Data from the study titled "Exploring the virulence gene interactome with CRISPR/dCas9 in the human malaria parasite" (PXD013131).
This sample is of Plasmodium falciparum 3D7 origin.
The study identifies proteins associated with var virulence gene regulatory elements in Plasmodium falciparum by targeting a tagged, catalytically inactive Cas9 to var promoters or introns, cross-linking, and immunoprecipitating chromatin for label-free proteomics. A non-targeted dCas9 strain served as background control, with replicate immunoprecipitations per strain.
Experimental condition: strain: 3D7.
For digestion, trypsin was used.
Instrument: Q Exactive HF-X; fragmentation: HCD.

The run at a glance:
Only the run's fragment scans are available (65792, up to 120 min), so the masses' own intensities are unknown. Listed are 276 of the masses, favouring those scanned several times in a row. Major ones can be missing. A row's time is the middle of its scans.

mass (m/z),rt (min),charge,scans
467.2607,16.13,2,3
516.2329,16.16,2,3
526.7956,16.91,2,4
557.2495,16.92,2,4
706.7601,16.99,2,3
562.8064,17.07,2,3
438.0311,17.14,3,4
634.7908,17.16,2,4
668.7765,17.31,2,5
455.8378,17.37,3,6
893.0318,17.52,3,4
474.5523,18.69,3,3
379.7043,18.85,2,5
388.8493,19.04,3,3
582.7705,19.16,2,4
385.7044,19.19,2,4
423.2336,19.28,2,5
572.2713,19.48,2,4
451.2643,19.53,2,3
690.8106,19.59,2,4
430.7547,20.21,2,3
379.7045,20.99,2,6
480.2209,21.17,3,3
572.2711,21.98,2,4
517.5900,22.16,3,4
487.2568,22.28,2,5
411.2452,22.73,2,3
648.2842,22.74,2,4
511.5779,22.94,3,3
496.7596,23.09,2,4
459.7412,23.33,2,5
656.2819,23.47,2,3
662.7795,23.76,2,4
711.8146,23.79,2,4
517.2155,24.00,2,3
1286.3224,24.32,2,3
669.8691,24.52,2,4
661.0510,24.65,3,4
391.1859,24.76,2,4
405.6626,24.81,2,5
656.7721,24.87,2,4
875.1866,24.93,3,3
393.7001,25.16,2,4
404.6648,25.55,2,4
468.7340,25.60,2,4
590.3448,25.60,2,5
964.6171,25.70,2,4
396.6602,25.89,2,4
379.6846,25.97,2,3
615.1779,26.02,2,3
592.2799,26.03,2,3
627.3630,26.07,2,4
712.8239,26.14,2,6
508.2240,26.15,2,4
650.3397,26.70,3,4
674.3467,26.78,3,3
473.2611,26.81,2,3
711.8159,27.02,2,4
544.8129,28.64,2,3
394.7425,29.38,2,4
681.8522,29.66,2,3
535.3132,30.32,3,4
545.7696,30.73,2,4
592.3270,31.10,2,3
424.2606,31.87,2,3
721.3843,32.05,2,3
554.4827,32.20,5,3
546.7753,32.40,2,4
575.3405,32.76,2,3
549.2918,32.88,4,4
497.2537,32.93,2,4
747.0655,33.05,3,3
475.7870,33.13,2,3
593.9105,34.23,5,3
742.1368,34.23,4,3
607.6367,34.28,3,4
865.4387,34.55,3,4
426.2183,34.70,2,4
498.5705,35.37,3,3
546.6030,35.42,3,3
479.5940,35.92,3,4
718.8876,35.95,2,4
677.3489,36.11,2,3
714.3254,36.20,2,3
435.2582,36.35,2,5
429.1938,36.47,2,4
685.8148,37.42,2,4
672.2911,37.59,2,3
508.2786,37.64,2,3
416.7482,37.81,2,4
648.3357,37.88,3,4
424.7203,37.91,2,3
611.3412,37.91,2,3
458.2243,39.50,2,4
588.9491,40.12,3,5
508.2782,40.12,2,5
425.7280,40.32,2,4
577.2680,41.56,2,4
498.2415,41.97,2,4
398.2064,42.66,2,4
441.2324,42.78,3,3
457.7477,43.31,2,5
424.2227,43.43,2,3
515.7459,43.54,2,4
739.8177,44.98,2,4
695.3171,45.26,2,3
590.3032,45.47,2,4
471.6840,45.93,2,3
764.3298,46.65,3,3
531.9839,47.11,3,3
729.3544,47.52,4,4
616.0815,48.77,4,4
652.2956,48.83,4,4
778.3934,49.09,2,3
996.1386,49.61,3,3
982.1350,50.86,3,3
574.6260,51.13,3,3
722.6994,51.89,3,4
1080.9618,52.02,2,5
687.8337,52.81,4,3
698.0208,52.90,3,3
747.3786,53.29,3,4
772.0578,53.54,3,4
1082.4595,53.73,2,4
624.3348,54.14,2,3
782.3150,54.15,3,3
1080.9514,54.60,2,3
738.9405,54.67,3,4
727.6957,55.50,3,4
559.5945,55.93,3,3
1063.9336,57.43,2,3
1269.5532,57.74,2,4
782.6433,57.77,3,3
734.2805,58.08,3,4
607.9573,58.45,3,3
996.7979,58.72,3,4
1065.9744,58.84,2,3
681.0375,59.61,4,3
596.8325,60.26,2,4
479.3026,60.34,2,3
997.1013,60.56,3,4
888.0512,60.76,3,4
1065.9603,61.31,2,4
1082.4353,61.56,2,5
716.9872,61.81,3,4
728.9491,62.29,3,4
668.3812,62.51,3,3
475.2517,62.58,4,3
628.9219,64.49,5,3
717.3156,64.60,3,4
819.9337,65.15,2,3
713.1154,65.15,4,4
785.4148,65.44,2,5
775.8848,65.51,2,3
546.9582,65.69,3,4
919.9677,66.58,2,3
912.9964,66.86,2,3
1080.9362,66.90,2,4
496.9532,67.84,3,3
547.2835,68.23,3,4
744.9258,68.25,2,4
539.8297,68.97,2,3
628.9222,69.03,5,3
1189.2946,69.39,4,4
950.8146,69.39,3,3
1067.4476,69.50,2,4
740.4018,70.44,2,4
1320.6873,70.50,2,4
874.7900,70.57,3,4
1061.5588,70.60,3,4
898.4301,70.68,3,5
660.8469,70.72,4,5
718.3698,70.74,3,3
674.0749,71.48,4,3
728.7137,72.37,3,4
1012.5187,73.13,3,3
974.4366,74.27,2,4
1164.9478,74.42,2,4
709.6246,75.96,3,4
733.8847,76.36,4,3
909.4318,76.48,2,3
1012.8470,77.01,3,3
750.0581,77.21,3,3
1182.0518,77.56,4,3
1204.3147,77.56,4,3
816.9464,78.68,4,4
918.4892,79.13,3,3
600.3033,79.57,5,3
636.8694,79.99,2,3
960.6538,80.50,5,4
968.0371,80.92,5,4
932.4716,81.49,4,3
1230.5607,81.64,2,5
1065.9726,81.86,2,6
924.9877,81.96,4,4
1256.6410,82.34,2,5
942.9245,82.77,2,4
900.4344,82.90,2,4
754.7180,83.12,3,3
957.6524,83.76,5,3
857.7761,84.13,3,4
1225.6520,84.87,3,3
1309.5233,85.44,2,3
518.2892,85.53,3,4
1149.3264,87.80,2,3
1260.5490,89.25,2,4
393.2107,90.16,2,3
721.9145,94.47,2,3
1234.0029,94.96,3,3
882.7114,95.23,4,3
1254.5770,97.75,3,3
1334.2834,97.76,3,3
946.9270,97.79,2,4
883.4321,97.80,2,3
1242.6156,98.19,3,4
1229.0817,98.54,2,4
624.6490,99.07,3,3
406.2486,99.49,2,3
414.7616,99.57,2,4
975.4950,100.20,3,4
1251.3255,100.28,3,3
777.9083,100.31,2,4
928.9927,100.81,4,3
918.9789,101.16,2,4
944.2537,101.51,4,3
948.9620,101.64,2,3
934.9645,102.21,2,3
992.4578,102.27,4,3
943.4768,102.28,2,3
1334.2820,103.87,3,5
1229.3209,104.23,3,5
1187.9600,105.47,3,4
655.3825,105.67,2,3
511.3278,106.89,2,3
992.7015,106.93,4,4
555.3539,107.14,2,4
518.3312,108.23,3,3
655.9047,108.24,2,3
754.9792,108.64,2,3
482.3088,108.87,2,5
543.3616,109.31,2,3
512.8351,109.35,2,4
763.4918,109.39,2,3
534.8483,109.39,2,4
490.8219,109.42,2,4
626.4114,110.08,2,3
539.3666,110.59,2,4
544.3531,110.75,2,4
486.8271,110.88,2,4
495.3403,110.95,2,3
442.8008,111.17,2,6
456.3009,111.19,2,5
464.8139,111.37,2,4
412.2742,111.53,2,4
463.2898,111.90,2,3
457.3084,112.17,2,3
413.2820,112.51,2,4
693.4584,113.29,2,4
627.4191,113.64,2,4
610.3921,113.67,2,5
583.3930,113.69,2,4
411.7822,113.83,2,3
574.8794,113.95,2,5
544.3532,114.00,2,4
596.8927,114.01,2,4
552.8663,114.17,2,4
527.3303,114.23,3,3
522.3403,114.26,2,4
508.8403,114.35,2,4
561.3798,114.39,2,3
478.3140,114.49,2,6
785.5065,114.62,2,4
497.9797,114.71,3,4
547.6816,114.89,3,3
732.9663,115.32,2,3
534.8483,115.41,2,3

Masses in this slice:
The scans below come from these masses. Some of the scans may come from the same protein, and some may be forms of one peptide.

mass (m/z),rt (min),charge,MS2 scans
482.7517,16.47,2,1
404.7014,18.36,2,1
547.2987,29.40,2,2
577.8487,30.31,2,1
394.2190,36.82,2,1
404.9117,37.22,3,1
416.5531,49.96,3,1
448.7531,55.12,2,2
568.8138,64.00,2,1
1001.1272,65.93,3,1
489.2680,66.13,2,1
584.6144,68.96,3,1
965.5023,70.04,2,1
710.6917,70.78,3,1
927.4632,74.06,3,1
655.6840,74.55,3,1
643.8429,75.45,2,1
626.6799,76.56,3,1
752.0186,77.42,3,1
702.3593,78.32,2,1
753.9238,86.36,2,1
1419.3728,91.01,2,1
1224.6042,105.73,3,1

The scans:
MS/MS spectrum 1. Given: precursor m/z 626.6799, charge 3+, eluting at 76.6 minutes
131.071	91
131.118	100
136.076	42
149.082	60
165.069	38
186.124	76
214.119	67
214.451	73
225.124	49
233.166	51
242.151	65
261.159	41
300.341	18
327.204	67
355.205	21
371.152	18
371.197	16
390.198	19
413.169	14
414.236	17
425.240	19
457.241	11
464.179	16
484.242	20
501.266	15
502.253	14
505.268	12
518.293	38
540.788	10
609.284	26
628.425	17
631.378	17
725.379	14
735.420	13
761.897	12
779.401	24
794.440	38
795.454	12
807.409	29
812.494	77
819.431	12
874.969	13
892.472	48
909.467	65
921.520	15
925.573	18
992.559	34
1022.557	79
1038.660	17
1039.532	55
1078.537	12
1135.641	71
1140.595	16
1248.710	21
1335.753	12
Annotation:
y2 +NK	261.159
y3 +E	390.198
y4 +K	518.293
y5 +L	631.378
y6 +Y	794.440
y7 +D	909.467
y8 +L	1022.557
y9 +L	1135.641
y10 +I	1248.710
y11 +S	1335.753
b2 +LQ	242.151
b3 +E	371.197
y4-NH3	501.266
b2-NH3	225.124
b7-H2O	725.379
internal LLDY	505.268
imm(Y)	136.076
Shortlist:
1) LQEATSILLDYLKENK | secure, 99%
From: Clathrin heavy chain (PF3D7_1219100, Q8I5L6)

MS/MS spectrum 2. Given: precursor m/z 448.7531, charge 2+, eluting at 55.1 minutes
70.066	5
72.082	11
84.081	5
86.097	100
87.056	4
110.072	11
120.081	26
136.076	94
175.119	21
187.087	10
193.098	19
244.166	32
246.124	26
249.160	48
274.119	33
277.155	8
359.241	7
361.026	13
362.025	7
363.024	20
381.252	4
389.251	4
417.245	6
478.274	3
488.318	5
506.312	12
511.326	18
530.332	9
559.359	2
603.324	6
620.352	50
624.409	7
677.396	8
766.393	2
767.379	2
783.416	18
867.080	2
Annotation:
y1 +R	175.119
y3 +LA	359.241
y4 +F	506.312
y5 +N	620.352
y6 +Y	783.416
b2 +LY	277.155
y5-NH3	603.324
y6-NH3	766.393
a2	249.160
imm(L/I)	86.097
imm(N)	87.056
imm(F)	120.081
imm(Y)	136.076
Shortlist:
1) LYNFLAR | secure, 99%
From: 60S ribosomal protein L18-2, putative (PF3D7_1341300, C0H5G3)

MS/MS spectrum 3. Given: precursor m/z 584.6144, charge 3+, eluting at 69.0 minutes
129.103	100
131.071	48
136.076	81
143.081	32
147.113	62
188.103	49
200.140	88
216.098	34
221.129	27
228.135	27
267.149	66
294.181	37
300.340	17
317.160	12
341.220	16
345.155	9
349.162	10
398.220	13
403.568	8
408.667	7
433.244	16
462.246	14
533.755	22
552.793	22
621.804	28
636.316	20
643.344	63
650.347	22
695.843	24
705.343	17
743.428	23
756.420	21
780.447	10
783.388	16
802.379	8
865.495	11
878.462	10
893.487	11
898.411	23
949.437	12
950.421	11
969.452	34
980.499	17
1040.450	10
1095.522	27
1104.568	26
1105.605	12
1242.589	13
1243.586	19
Annotation:
y1 +K	147.113
y2 +F	294.181
y5 +ENI	650.347
y7 2+ +SK	433.244
y8 +D	980.499
y9 +D	1095.522
y10 +F	1242.589
y10 2+	621.804
b2 +NT	216.098
y1-H2O	129.103
y5-NH3 2+	317.160
b3-H2O	345.155
a2	188.103
y10 isotope	1243.586
Shortlist:
1) NTFFFDDSKENIFK | secure, 99%
From: Uncharacterized protein (PF3D7_1453000, Q8IKU7)

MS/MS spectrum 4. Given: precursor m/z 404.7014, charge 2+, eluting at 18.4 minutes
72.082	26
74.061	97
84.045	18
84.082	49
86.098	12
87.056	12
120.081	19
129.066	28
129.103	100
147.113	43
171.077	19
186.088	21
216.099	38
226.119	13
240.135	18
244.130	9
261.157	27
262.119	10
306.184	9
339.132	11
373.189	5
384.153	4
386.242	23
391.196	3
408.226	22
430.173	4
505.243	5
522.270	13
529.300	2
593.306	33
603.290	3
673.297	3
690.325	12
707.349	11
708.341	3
Annotation:
y1 +K	147.113
y2 +N	261.157
y3 +F	408.226
y4 +N	522.270
y5 +A	593.306
y6 +N	707.349
b2 +TN	216.099
y1-H2O	129.103
y2-NH3	244.130
y3-NH3	391.196
y4-NH3	505.243
y6-NH3	690.325
b4-NH3	384.153
a1	74.061
internal NA	186.088
internal NF	262.119
imm(K-NH3)	84.082
imm(N)	87.056
imm(F)	120.081
Shortlist:
1) TNANFNK | secure, 99%
From: 60S ribosomal protein L18-2, putative (PF3D7_1341300, C0H5G3)

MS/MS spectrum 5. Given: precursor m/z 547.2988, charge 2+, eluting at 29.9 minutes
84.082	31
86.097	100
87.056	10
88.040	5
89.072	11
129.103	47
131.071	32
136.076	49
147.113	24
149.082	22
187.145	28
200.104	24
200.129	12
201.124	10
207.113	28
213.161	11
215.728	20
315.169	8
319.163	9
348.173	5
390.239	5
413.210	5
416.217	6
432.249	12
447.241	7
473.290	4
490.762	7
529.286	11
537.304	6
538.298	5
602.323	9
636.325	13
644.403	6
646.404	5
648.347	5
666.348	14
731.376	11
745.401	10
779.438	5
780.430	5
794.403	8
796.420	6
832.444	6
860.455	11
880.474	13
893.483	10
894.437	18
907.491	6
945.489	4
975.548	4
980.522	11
Annotation:
y1 +K	147.113
y3 +KD	390.239
y4 +F	537.304
y5 +E	666.348
y6 +L	779.438
y7 +N	893.483
y7 2+	447.241
y8 +S	980.522
y8 2+	490.762
b2 +LS	201.124
b3 +N	315.169
b7	832.444
y1-H2O	129.103
y5-H2O	648.347
prec-H2O 2+	538.298
imm(K-NH3)	84.082
imm(L/I)	86.097
imm(N)	87.056
imm(D)	88.040
Shortlist:
1) LSNLEFKDK | secure, 99%
From: Clathrin heavy chain (PF3D7_1219100, Q8I5L6)

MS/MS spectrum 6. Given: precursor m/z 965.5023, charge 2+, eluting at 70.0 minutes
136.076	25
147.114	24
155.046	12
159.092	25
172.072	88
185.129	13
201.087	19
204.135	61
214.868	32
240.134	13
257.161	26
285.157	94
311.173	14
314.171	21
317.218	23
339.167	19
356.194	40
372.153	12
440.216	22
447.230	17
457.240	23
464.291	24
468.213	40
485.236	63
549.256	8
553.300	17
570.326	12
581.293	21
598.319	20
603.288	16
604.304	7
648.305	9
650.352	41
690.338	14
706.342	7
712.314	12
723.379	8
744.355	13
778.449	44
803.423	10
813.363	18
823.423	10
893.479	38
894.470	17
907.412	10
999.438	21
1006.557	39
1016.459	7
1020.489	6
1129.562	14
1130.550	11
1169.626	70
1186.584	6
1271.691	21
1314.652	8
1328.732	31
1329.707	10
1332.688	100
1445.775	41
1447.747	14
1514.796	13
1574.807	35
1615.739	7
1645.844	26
Annotation:
y1 +K	147.114
y2 +G	204.135
y3 +L	317.218
y4 +F	464.291
y6 +GE	650.352
y7 +K	778.449
y8 +D	893.479
y9 +L	1006.557
y10 +Y	1169.626
y11 +Y	1332.688
y12 +I	1445.775
y12 2+	723.379
y13 +E	1574.807
y14 +A	1645.844
y14 2+	823.423
b2 +GN	172.072
b3 +I	285.157
b4 +A	356.194
b5 +E	485.236
b6 +I	598.319
y11-H2O	1314.652
b2-NH3	155.046
b4-NH3	339.167
b5-NH3	468.213
b6-NH3	581.293
b7-NH3	744.355
b8-NH3	907.412
b9-NH3	1020.489
a3	257.161
a5	457.240
a6	570.326
internal IA	185.129
internal AE	201.087
internal IAE	314.171
internal IYY	440.216
internal IYYL	553.300
imm(Y)	136.076
Shortlist:
1) GNIAEIYYLDKGEFLGK | secure, 99%
From: hydroxyethylthiazole kinase (PF3D7_1239600, Q8I527)

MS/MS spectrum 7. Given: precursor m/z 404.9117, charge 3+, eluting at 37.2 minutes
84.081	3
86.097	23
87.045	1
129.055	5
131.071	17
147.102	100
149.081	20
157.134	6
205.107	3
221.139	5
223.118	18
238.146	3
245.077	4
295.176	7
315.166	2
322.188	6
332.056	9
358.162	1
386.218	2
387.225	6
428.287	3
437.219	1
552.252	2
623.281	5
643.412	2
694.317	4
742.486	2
Annotation:
y4	428.287
y6 +SK	643.412
y7 +V	742.486
b3 +IDE	358.162
imm(K-NH3)	84.081
imm(L/I)	86.097
Shortlist:
1) IDELVSKPALK | probable, 90%
From: Nucleoporin NUP221, putative (PF3D7_0905100, Q8I398)

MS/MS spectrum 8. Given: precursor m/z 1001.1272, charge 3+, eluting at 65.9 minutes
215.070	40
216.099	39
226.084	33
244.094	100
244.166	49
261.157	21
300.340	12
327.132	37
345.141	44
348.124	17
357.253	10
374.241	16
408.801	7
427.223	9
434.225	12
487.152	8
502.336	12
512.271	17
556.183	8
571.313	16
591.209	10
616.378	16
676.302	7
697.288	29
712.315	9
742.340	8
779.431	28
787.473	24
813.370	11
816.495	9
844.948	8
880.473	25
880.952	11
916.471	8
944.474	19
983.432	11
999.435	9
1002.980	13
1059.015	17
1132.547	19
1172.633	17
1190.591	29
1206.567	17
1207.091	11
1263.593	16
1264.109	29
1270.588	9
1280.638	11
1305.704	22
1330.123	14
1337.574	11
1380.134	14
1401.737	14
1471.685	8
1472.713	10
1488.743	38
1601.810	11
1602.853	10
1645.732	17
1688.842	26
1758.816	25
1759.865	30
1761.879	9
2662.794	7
Annotation:
y2 +NK	261.157
y3 +L	374.241
y4 +K	502.336
y5 +N	616.378
y7 +SI	816.495
y10 +QNN	1172.633
y13 +SND	1488.743
y14 +I	1601.810
y15 +S	1688.842
y16 +A	1759.865
y18 2+ +GA	944.474
y20 2+ +ND	1059.015
y21 2+ +F	1132.547
y23 2+ +DF	1263.593
b2 +NE	244.094
b3 +T	345.141
b5 +MD	591.209
b2-H2O	226.084
b3-H2O	327.132
a2	216.099
internal TMD	348.124
Shortlist:
1) NETMDFFNDGAASISNDQNNSINKLNK | secure, 99%
From: Clathrin heavy chain (PF3D7_1219100, Q8I5L6)

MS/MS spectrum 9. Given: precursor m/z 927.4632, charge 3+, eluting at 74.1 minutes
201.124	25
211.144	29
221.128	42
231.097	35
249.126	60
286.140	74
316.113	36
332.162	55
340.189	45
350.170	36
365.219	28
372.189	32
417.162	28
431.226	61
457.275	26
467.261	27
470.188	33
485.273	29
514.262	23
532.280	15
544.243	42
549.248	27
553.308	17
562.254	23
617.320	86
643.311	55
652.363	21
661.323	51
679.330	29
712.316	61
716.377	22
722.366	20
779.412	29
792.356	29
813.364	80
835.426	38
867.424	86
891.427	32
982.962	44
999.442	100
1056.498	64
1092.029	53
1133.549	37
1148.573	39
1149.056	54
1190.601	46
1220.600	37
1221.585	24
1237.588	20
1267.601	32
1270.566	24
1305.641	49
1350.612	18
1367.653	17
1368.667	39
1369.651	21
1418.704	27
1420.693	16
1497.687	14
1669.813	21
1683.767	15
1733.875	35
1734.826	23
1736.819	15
Annotation:
y3 +FAK	365.219
y6 +VEE	722.366
y10	1190.601
y11 +D	1305.641
y12 +I	1418.704
y15 +PAM[+15.9949]	1733.875
y15 2+	867.424
y18 2+ +GSS	982.962
y19 2+ +F	1056.498
y20 2+ +A	1092.029
y21 2+ +L	1148.573
b4	372.189
b5 +L	485.273
y2-NH3	201.124
y15-CH4SO 2+	835.426
b5-H2O	467.261
b7-NH3	652.363
a5	457.275
internal AM[+15.9949]I	332.162
internal PAM[+15.9949]ID	544.243
Shortlist:
1) VANSLLAFGSSPAM[+15.9949]IDNPKEVEEFAK | probable, 90%
From: hydroxyethylthiazole kinase (PF3D7_1239600, Q8I527)

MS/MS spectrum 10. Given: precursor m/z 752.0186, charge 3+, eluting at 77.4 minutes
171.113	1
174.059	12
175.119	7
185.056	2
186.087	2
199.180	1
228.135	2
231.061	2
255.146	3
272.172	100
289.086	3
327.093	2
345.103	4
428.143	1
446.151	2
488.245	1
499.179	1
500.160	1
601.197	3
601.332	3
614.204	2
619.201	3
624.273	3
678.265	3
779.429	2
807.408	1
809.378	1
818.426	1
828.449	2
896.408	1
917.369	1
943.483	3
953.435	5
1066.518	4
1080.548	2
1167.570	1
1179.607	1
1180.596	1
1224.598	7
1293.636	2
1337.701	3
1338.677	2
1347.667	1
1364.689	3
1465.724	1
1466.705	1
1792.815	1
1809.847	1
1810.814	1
Annotation:
y1 +R	175.119
y2 +P	272.172
y4 +TD	488.245
y5 +L	601.332
y7 +NI	828.449
y8 +D	943.483
y9 +H	1080.548
y10 +S	1167.570
y11 +G	1224.598
y15 2+	818.426
b1 +[+42.0106]-M	174.059
b2 +D	289.086
b5 +DNT	619.201
b8 +ANI	917.369
y2-NH3	255.146
b5-H2O	601.197
internal IG	171.113
internal AN	186.087
internal NI	228.135
internal DD	231.061
internal DDN	345.103
internal DDNT	446.151
Shortlist:
1) [+42.0106]-MDDNTANIIGSHDNILTDPR | secure, 99%
From: 26S proteasome regulatory subunit p55, putative (PF3D7_1017900, Q8IJM0)

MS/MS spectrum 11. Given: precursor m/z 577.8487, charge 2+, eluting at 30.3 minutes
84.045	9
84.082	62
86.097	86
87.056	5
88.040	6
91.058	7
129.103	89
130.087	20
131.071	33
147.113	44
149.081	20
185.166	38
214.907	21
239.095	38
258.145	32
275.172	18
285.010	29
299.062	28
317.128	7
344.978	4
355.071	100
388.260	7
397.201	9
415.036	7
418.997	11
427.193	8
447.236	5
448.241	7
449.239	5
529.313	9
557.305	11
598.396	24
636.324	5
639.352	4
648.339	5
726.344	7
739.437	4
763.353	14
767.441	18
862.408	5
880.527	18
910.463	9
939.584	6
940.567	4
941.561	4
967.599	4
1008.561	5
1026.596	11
Annotation:
y1 +K	147.113
y2 +Q	275.172
y3 +I	388.260
y5 +PL	598.396
y9	1026.596
b5	557.305
b7 +PL	767.441
b8 +I	880.527
y1-H2O	129.103
y1-NH3	130.087
y2-NH3	258.145
b4-NH3	427.193
a5	529.313
imm(Q-NH3)	84.045
imm(K-NH3)	84.082
imm(L/I)	86.097
imm(N)	87.056
Shortlist:
1) KSNNLPLIQK | secure, 99%
From: Clathrin heavy chain (PF3D7_1219100, Q8I5L6)
Probably co-isolated: NMALYNNSTK/2 at m/z 578.28, with b3 317.128, y4 449.239, y6 726.344, y8 910.463

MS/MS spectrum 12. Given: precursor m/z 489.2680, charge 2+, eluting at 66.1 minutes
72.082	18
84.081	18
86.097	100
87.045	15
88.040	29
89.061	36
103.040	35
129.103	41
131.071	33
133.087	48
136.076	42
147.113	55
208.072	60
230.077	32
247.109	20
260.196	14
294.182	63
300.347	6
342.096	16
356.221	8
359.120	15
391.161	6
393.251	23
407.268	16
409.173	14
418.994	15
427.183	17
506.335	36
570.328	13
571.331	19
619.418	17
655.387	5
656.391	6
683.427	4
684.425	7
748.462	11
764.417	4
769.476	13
Annotation:
y1 +K	147.113
y2 +L	260.196
y3 +F	407.268
y5 +VI	619.418
y6 +E	748.462
b2 +ND	230.077
b3 +E	359.120
y1-H2O	129.103
b3-NH3	342.096
imm(V)	72.082
imm(K-NH3)	84.081
imm(L/I)	86.097
imm(D)	88.040
Shortlist:
1) NDEVIFLK | secure, 98%
From: Metalloprotease, putative (PF3D7_1009500, Q8IJV0)

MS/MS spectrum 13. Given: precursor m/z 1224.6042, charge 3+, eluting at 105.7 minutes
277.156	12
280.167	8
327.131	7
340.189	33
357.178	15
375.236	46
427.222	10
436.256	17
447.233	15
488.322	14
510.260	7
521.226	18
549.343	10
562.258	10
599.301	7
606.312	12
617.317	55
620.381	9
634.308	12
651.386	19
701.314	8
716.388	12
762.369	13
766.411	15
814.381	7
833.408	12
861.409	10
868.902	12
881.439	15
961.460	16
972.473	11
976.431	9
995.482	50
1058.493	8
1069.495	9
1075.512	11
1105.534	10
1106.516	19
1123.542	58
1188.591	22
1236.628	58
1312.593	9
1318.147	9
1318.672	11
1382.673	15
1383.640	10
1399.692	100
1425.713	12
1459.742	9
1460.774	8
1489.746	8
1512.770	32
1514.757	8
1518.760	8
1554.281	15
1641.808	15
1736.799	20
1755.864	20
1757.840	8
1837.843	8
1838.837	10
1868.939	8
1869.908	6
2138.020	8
Annotation:
y3 +SLR	375.236
y4 +I	488.322
y5 +Y	651.386
y6 +D	766.411
y7 +D	881.439
y8 +N	995.482
y9 +Q	1123.542
y10 +L	1236.628
y11 +Y	1399.692
y12 +I	1512.770
y13 +E	1641.808
y14 +N	1755.864
y15 +L	1868.939
b2 +YL	277.156
b4 +ED	521.226
b5 +I	634.308
b6 +Q	762.369
b7 +A	833.408
b8 +Q	961.460
b9 +N	1075.512
b10 +I	1188.591
b13 +TAV	1459.742
y9-H2O	1105.534
y9-NH3	1106.516
y11-NH3	1382.673
b9-NH3	1058.493
a5	606.312
internal DIQ	357.178
Shortlist:
1) YLEDIQAQNITAVNETLNEIYLQNDDYISLR | secure, 99%
From: Clathrin heavy chain (PF3D7_1219100, Q8I5L6)

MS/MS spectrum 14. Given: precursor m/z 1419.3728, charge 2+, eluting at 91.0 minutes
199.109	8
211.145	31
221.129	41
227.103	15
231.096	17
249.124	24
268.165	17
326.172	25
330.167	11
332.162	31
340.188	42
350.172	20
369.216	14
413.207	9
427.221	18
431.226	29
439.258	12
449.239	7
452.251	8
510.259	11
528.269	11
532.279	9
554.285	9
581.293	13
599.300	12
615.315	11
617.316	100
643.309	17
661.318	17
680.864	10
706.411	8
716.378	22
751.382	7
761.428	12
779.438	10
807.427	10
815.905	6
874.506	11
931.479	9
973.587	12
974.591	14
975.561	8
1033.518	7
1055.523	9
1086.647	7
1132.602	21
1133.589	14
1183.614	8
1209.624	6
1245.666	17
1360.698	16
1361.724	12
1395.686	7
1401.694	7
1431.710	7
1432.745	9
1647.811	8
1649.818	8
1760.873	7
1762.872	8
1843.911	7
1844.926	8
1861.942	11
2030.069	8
Annotation: none made
Shortlist: unknown

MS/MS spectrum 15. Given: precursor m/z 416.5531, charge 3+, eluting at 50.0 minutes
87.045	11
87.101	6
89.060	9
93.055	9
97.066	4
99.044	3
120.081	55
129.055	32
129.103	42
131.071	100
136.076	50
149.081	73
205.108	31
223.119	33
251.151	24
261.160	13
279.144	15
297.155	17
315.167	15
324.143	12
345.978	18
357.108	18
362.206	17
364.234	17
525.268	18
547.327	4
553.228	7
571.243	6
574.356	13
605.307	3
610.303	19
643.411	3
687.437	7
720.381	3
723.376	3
Annotation:
y2 +NK	261.160
y3 +T	362.206
y4 +Y	525.268
b2 +LH	251.151
b3 +L	364.234
b5 +MD	610.303
b6 +I	723.376
y1-H2O	129.103
imm(Y)	136.076
Shortlist:
1) LHLMDIYTNK | secure, 99%
From: Clathrin heavy chain (PF3D7_1219100, Q8I5L6)

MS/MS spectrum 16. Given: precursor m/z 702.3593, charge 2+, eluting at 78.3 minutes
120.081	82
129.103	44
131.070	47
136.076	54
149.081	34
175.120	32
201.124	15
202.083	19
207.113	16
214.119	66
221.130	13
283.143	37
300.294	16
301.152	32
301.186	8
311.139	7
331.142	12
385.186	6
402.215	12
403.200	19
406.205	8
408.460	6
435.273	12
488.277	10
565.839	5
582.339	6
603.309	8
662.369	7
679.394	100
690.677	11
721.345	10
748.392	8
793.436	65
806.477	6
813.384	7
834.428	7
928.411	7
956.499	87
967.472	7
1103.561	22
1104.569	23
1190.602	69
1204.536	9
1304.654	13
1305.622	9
Annotation:
y1 +R	175.120
y3 +FI	435.273
y4 +F	582.339
y5 +P	679.394
y6 +N	793.436
y7 +Y	956.499
y8 +F	1103.561
y9 +S	1190.602
y10 +N	1304.654
b2 +VN	214.119
b3 +S	301.152
y5-NH3	662.369
b3-H2O	283.143
internal NS	202.083
internal FY	311.139
imm(F)	120.081
imm(Y)	136.076
y8 isotope	1104.569
Shortlist:
1) VNSFYNPFFIR | secure, 99%
From: Serine/threonine protein kinase, putative (PF3D7_1148000, Q8IHP1)

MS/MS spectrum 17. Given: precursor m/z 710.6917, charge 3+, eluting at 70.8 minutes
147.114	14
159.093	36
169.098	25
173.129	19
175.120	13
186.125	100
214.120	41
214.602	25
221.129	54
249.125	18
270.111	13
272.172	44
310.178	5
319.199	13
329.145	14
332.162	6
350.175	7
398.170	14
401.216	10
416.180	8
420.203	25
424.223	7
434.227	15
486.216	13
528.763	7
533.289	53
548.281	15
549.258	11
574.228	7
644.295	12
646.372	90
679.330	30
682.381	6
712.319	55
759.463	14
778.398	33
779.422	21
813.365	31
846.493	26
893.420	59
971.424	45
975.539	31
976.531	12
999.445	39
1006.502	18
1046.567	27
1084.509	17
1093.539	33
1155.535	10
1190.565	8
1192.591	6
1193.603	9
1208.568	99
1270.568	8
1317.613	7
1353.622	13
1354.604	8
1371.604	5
Annotation:
y1 +R	175.120
y3 +MN	420.203
y4 +I	533.289
y5 +L	646.372
y6 +I	759.463
y7 +S	846.493
y8 +E	975.539
y9 +A	1046.567
b8	971.424
b8 2+	486.216
b9 +I	1084.509
b10 +A	1155.535
b12-H2O	1353.622
b12-NH3	1354.604
Shortlist:
1) IFEEHSNNIAESILIMNR | secure, 99%
From: Clathrin heavy chain (PF3D7_1219100, Q8I5L6)
Probably co-isolated: QYANDNGVDGVWTYDDATK/3 at m/z 711.31, with y1 147.114, y3 319.199, y4 434.227, y6 712.319, y7 813.365, y8 999.445, y11 1270.568

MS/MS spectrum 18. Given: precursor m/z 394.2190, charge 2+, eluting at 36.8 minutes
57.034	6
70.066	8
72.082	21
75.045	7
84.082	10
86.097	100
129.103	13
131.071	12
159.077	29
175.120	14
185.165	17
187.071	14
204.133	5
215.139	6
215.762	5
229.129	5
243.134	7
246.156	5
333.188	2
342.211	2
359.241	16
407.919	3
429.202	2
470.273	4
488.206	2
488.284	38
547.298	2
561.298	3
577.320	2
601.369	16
Annotation:
y1 +R	175.120
y2 +A	246.156
y3 +I	359.241
y4 +E	488.284
y5 +I	601.369
b2 +DA	187.071
b4 +IE	429.202
y2-NH3	229.129
y3-NH3	342.211
y4-H2O	470.273
a2	159.077
internal IE-CO	215.139
internal IE	243.134
imm(L/I)	86.097
Shortlist:
1) DAIEIAR | secure, 99%
From: Clathrin heavy chain (PF3D7_1219100, Q8I5L6)

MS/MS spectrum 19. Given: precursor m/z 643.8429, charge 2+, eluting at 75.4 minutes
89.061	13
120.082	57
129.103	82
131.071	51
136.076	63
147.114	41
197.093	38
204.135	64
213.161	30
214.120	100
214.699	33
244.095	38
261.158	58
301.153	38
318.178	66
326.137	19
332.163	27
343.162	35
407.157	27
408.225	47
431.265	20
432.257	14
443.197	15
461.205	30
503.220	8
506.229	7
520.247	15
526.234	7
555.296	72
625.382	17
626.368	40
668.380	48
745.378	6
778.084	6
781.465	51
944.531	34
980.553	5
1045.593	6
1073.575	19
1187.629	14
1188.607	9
Annotation:
y1 +K	147.114
y2 +N	261.158
y3 +F	408.225
y4 +F	555.296
y5 +I	668.380
y6 +L	781.465
y7 +Y	944.531
y8 +E	1073.575
b2 +VN	214.120
b3 +E	343.162
b4 +Y	506.229
y1-H2O	129.103
b2-NH3	197.093
b3-NH3	326.137
internal NE	244.095
internal NEY	407.157
imm(F)	120.082
imm(Y)	136.076
Shortlist:
1) VNEYLIFFNK | secure, 99%
From: 26S proteasome regulatory subunit p55, putative (PF3D7_1017900, Q8IJM0)

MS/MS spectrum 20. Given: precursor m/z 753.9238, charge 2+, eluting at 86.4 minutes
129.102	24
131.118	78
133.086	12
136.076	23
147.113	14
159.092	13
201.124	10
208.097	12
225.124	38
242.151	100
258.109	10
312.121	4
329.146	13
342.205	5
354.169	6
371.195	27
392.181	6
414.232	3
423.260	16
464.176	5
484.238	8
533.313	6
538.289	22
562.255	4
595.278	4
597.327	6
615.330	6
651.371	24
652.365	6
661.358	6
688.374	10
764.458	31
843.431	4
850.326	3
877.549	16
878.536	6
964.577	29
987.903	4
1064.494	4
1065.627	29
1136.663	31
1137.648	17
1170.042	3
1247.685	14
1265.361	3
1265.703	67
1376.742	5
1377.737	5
Against scan 1, the neutral mass is about 371.18 Da lighter. Shared peaks include scan 1's b2 and b3. Shifted by that mass: scan 1's y4 to 147.113 (y1 here), y6 to 423.260 (y3 here), y7 to 538.289 (y4 here), y8 to 651.371 (y5 here), y9 to 764.458 (y6 here).
Annotation:
y1 +K	147.113
y3 +YL	423.260
y4 +D	538.289
y5 +L	651.371
y6 +L	764.458
y7 +I	877.549
y8 +S	964.577
y9 +T	1065.627
y9 2+	533.313
y10 +A	1136.663
y11 +E	1265.703
b2 +LQ	242.151
b3 +E	371.195
y1-H2O	129.102
y11-H2O	1247.685
y12-NH3	1376.742
y12-H2O 2+	688.374
b2-NH3	225.124
b3-NH3	354.169
internal SI	201.124
internal QE	258.109
internal QEA	329.146
internal LLD	342.205
internal LDY	392.181
imm(Y)	136.076
y12-NH3 isotope	1377.737
Shortlist:
1) LQEATSILLDYLK | secure, 99%
From: Clathrin heavy chain (PF3D7_1219100, Q8I5L6)

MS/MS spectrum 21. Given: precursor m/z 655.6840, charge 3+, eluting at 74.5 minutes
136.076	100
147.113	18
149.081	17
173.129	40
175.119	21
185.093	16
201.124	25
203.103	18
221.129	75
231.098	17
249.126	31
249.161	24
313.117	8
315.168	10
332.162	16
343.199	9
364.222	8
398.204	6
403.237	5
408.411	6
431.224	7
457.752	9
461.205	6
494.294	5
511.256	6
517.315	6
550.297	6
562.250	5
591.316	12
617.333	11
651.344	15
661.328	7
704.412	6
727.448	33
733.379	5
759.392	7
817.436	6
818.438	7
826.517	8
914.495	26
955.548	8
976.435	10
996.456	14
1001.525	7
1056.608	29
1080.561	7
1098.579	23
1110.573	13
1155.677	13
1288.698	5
Annotation:
y1 +K	147.113
y5	617.333
y7 +SI	817.436
y8 +P	914.495
y8 2+	457.752
y9 +S	1001.525
y10 +P	1098.579
b5	591.316
y10-H2O	1080.561
a2	249.161
internal LSN	315.168
imm(Y)	136.076
Shortlist:
1) LYLSNLYPSPSINNIEK | probable, 90%
From: TMEM33 domain-containing protein, putative (PF3D7_0405600, Q8I1X3)

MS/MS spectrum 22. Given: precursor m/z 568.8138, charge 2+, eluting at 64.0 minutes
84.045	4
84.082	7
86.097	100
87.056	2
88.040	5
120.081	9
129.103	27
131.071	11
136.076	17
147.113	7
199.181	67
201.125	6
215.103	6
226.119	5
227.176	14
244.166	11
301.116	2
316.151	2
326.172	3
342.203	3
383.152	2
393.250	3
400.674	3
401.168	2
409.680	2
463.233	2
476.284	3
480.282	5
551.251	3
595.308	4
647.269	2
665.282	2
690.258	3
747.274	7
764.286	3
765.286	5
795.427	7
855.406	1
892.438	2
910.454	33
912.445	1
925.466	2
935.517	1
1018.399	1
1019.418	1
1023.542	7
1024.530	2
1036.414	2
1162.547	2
Annotation:
y1 +K	147.113
y3 +FV	393.250
y4 +S	480.282
y5 +D	595.308
y7 +SI	795.427
y8 +D	910.454
y9 +I	1023.542
b2 +II	227.176
b3 +D	342.203
y1-H2O	129.103
y8-H2O	892.438
a2	199.181
internal SI	201.125
internal IDS	316.151
imm(K-NH3)	84.082
imm(L/I)	86.097
imm(D)	88.040
imm(F)	120.081
Shortlist:
1) IIDSIDSFVK | secure, 99%
From: Clathrin heavy chain (PF3D7_1219100, Q8I5L6)

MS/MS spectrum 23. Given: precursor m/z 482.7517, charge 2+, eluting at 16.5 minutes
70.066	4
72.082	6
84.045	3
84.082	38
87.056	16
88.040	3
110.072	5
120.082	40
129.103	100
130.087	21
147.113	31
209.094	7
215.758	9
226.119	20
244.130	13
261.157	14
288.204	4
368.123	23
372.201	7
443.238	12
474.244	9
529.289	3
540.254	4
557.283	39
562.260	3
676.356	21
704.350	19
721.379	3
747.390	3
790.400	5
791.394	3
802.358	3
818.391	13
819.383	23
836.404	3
Relative to scan 4, this peptide measures about 156.10 Da heavier. The peaks in common include that scan's y1 and y2. Shifted by that mass: that scan's b2 to 372.201 (b3 here).
Annotation:
y1 +K	147.113
y2 +N	261.157
b3 +RTN	372.201
b4 +A	443.238
b5 +N	557.283
b6 +F	704.350
b7 +N	818.391
y1-H2O	129.103
y1-NH3	130.087
y2-NH3	244.130
b5-NH3	540.254
a5	529.289
a6	676.356
a7	790.400
prec-NH3 2+	474.244
imm(K-NH3)	84.082
imm(N)	87.056
imm(F)	120.082
Shortlist:
1) RTNANFNK | secure, 98%
From: 60S ribosomal protein L18-2, putative (PF3D7_1341300, C0H5G3)

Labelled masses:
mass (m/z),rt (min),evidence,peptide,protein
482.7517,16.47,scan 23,RTNANFNK,"60S ribosomal protein L18-2, putative (C0H5G3)"
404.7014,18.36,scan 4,TNANFNK,"60S ribosomal protein L18-2, putative (C0H5G3)"
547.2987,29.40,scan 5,LSNLEFKDK,Clathrin heavy chain (Q8I5L6)
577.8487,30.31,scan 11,KSNNLPLIQK,Clathrin heavy chain (Q8I5L6)
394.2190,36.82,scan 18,DAIEIAR,Clathrin heavy chain (Q8I5L6)
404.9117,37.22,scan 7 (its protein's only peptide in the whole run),IDELVSKPALK,"Nucleoporin NUP221, putative (Q8I398) (rests on one peptide)"
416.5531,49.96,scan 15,LHLMDIYTNK,Clathrin heavy chain (Q8I5L6)
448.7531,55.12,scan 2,LYNFLAR,"60S ribosomal protein L18-2, putative (C0H5G3)"
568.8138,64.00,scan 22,IIDSIDSFVK,Clathrin heavy chain (Q8I5L6)
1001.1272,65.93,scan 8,NETMDFFNDGAASISNDQNNSINKLNK,Clathrin heavy chain (Q8I5L6)
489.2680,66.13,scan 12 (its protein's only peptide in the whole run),NDEVIFLK,"Metalloprotease, putative (Q8IJV0) (rests on one peptide)"
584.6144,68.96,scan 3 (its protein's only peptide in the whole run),NTFFFDDSKENIFK,Uncharacterized protein (Q8IKU7) (rests on one peptide)
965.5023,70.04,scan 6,GNIAEIYYLDKGEFLGK,hydroxyethylthiazole kinase (Q8I527)
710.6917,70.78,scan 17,IFEEHSNNIAESILIMNR,Clathrin heavy chain (Q8I5L6)
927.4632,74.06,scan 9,VANSLLAFGSSPAM[+15.9949]IDNPKEVEEFAK,hydroxyethylthiazole kinase (Q8I527)
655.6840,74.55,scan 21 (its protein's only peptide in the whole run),LYLSNLYPSPSINNIEK,"TMEM33 domain-containing protein, putative (Q8I1X3) (rests on one peptide)"
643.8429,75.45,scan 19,VNEYLIFFNK,"26S proteasome regulatory subunit p55, putative (Q8IJM0)"
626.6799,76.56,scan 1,LQEATSILLDYLKENK,Clathrin heavy chain (Q8I5L6)
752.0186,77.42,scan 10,[+42.0106]-MDDNTANIIGSHDNILTDPR,"26S proteasome regulatory subunit p55, putative (Q8IJM0)"
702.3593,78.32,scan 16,VNSFYNPFFIR,"Serine/threonine protein kinase, putative (Q8IHP1)"
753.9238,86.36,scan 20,LQEATSILLDYLK,Clathrin heavy chain (Q8I5L6)
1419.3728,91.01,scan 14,unlabelled,-
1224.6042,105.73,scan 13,YLEDIQAQNITAVNETLNEIYLQNDDYISLR,Clathrin heavy chain (Q8I5L6)

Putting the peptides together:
- Scans 1, 5, 8, 11, 13, 15, 17, 18, 20 and 22: 10 peptides of Clathrin heavy chain (PF3D7_1219100, Q8I5L6). These scans cover residues 266-275, 378-386, 430-447, 615-641, 677-692, 1440-1449, 1762-1802 and 1857-1863 of its 1997 residues.
- Scans 2, 4 and 23: 3 peptides of 60S ribosomal protein L18-2, putative (PF3D7_1341300, C0H5G3). These scans cover residues 32-46 of its 187 residues.
- Scans 6 and 9: 2 peptides of hydroxyethylthiazole kinase (PF3D7_1239600, Q8I527). These scans cover residues 55-80 and 147-163 of its 302 residues.
- Scans 10 and 19: 2 peptides of 26S proteasome regulatory subunit p55, putative (PF3D7_1017900, Q8IJM0). These scans cover residues 1-20 and 88-97 of its 467 residues.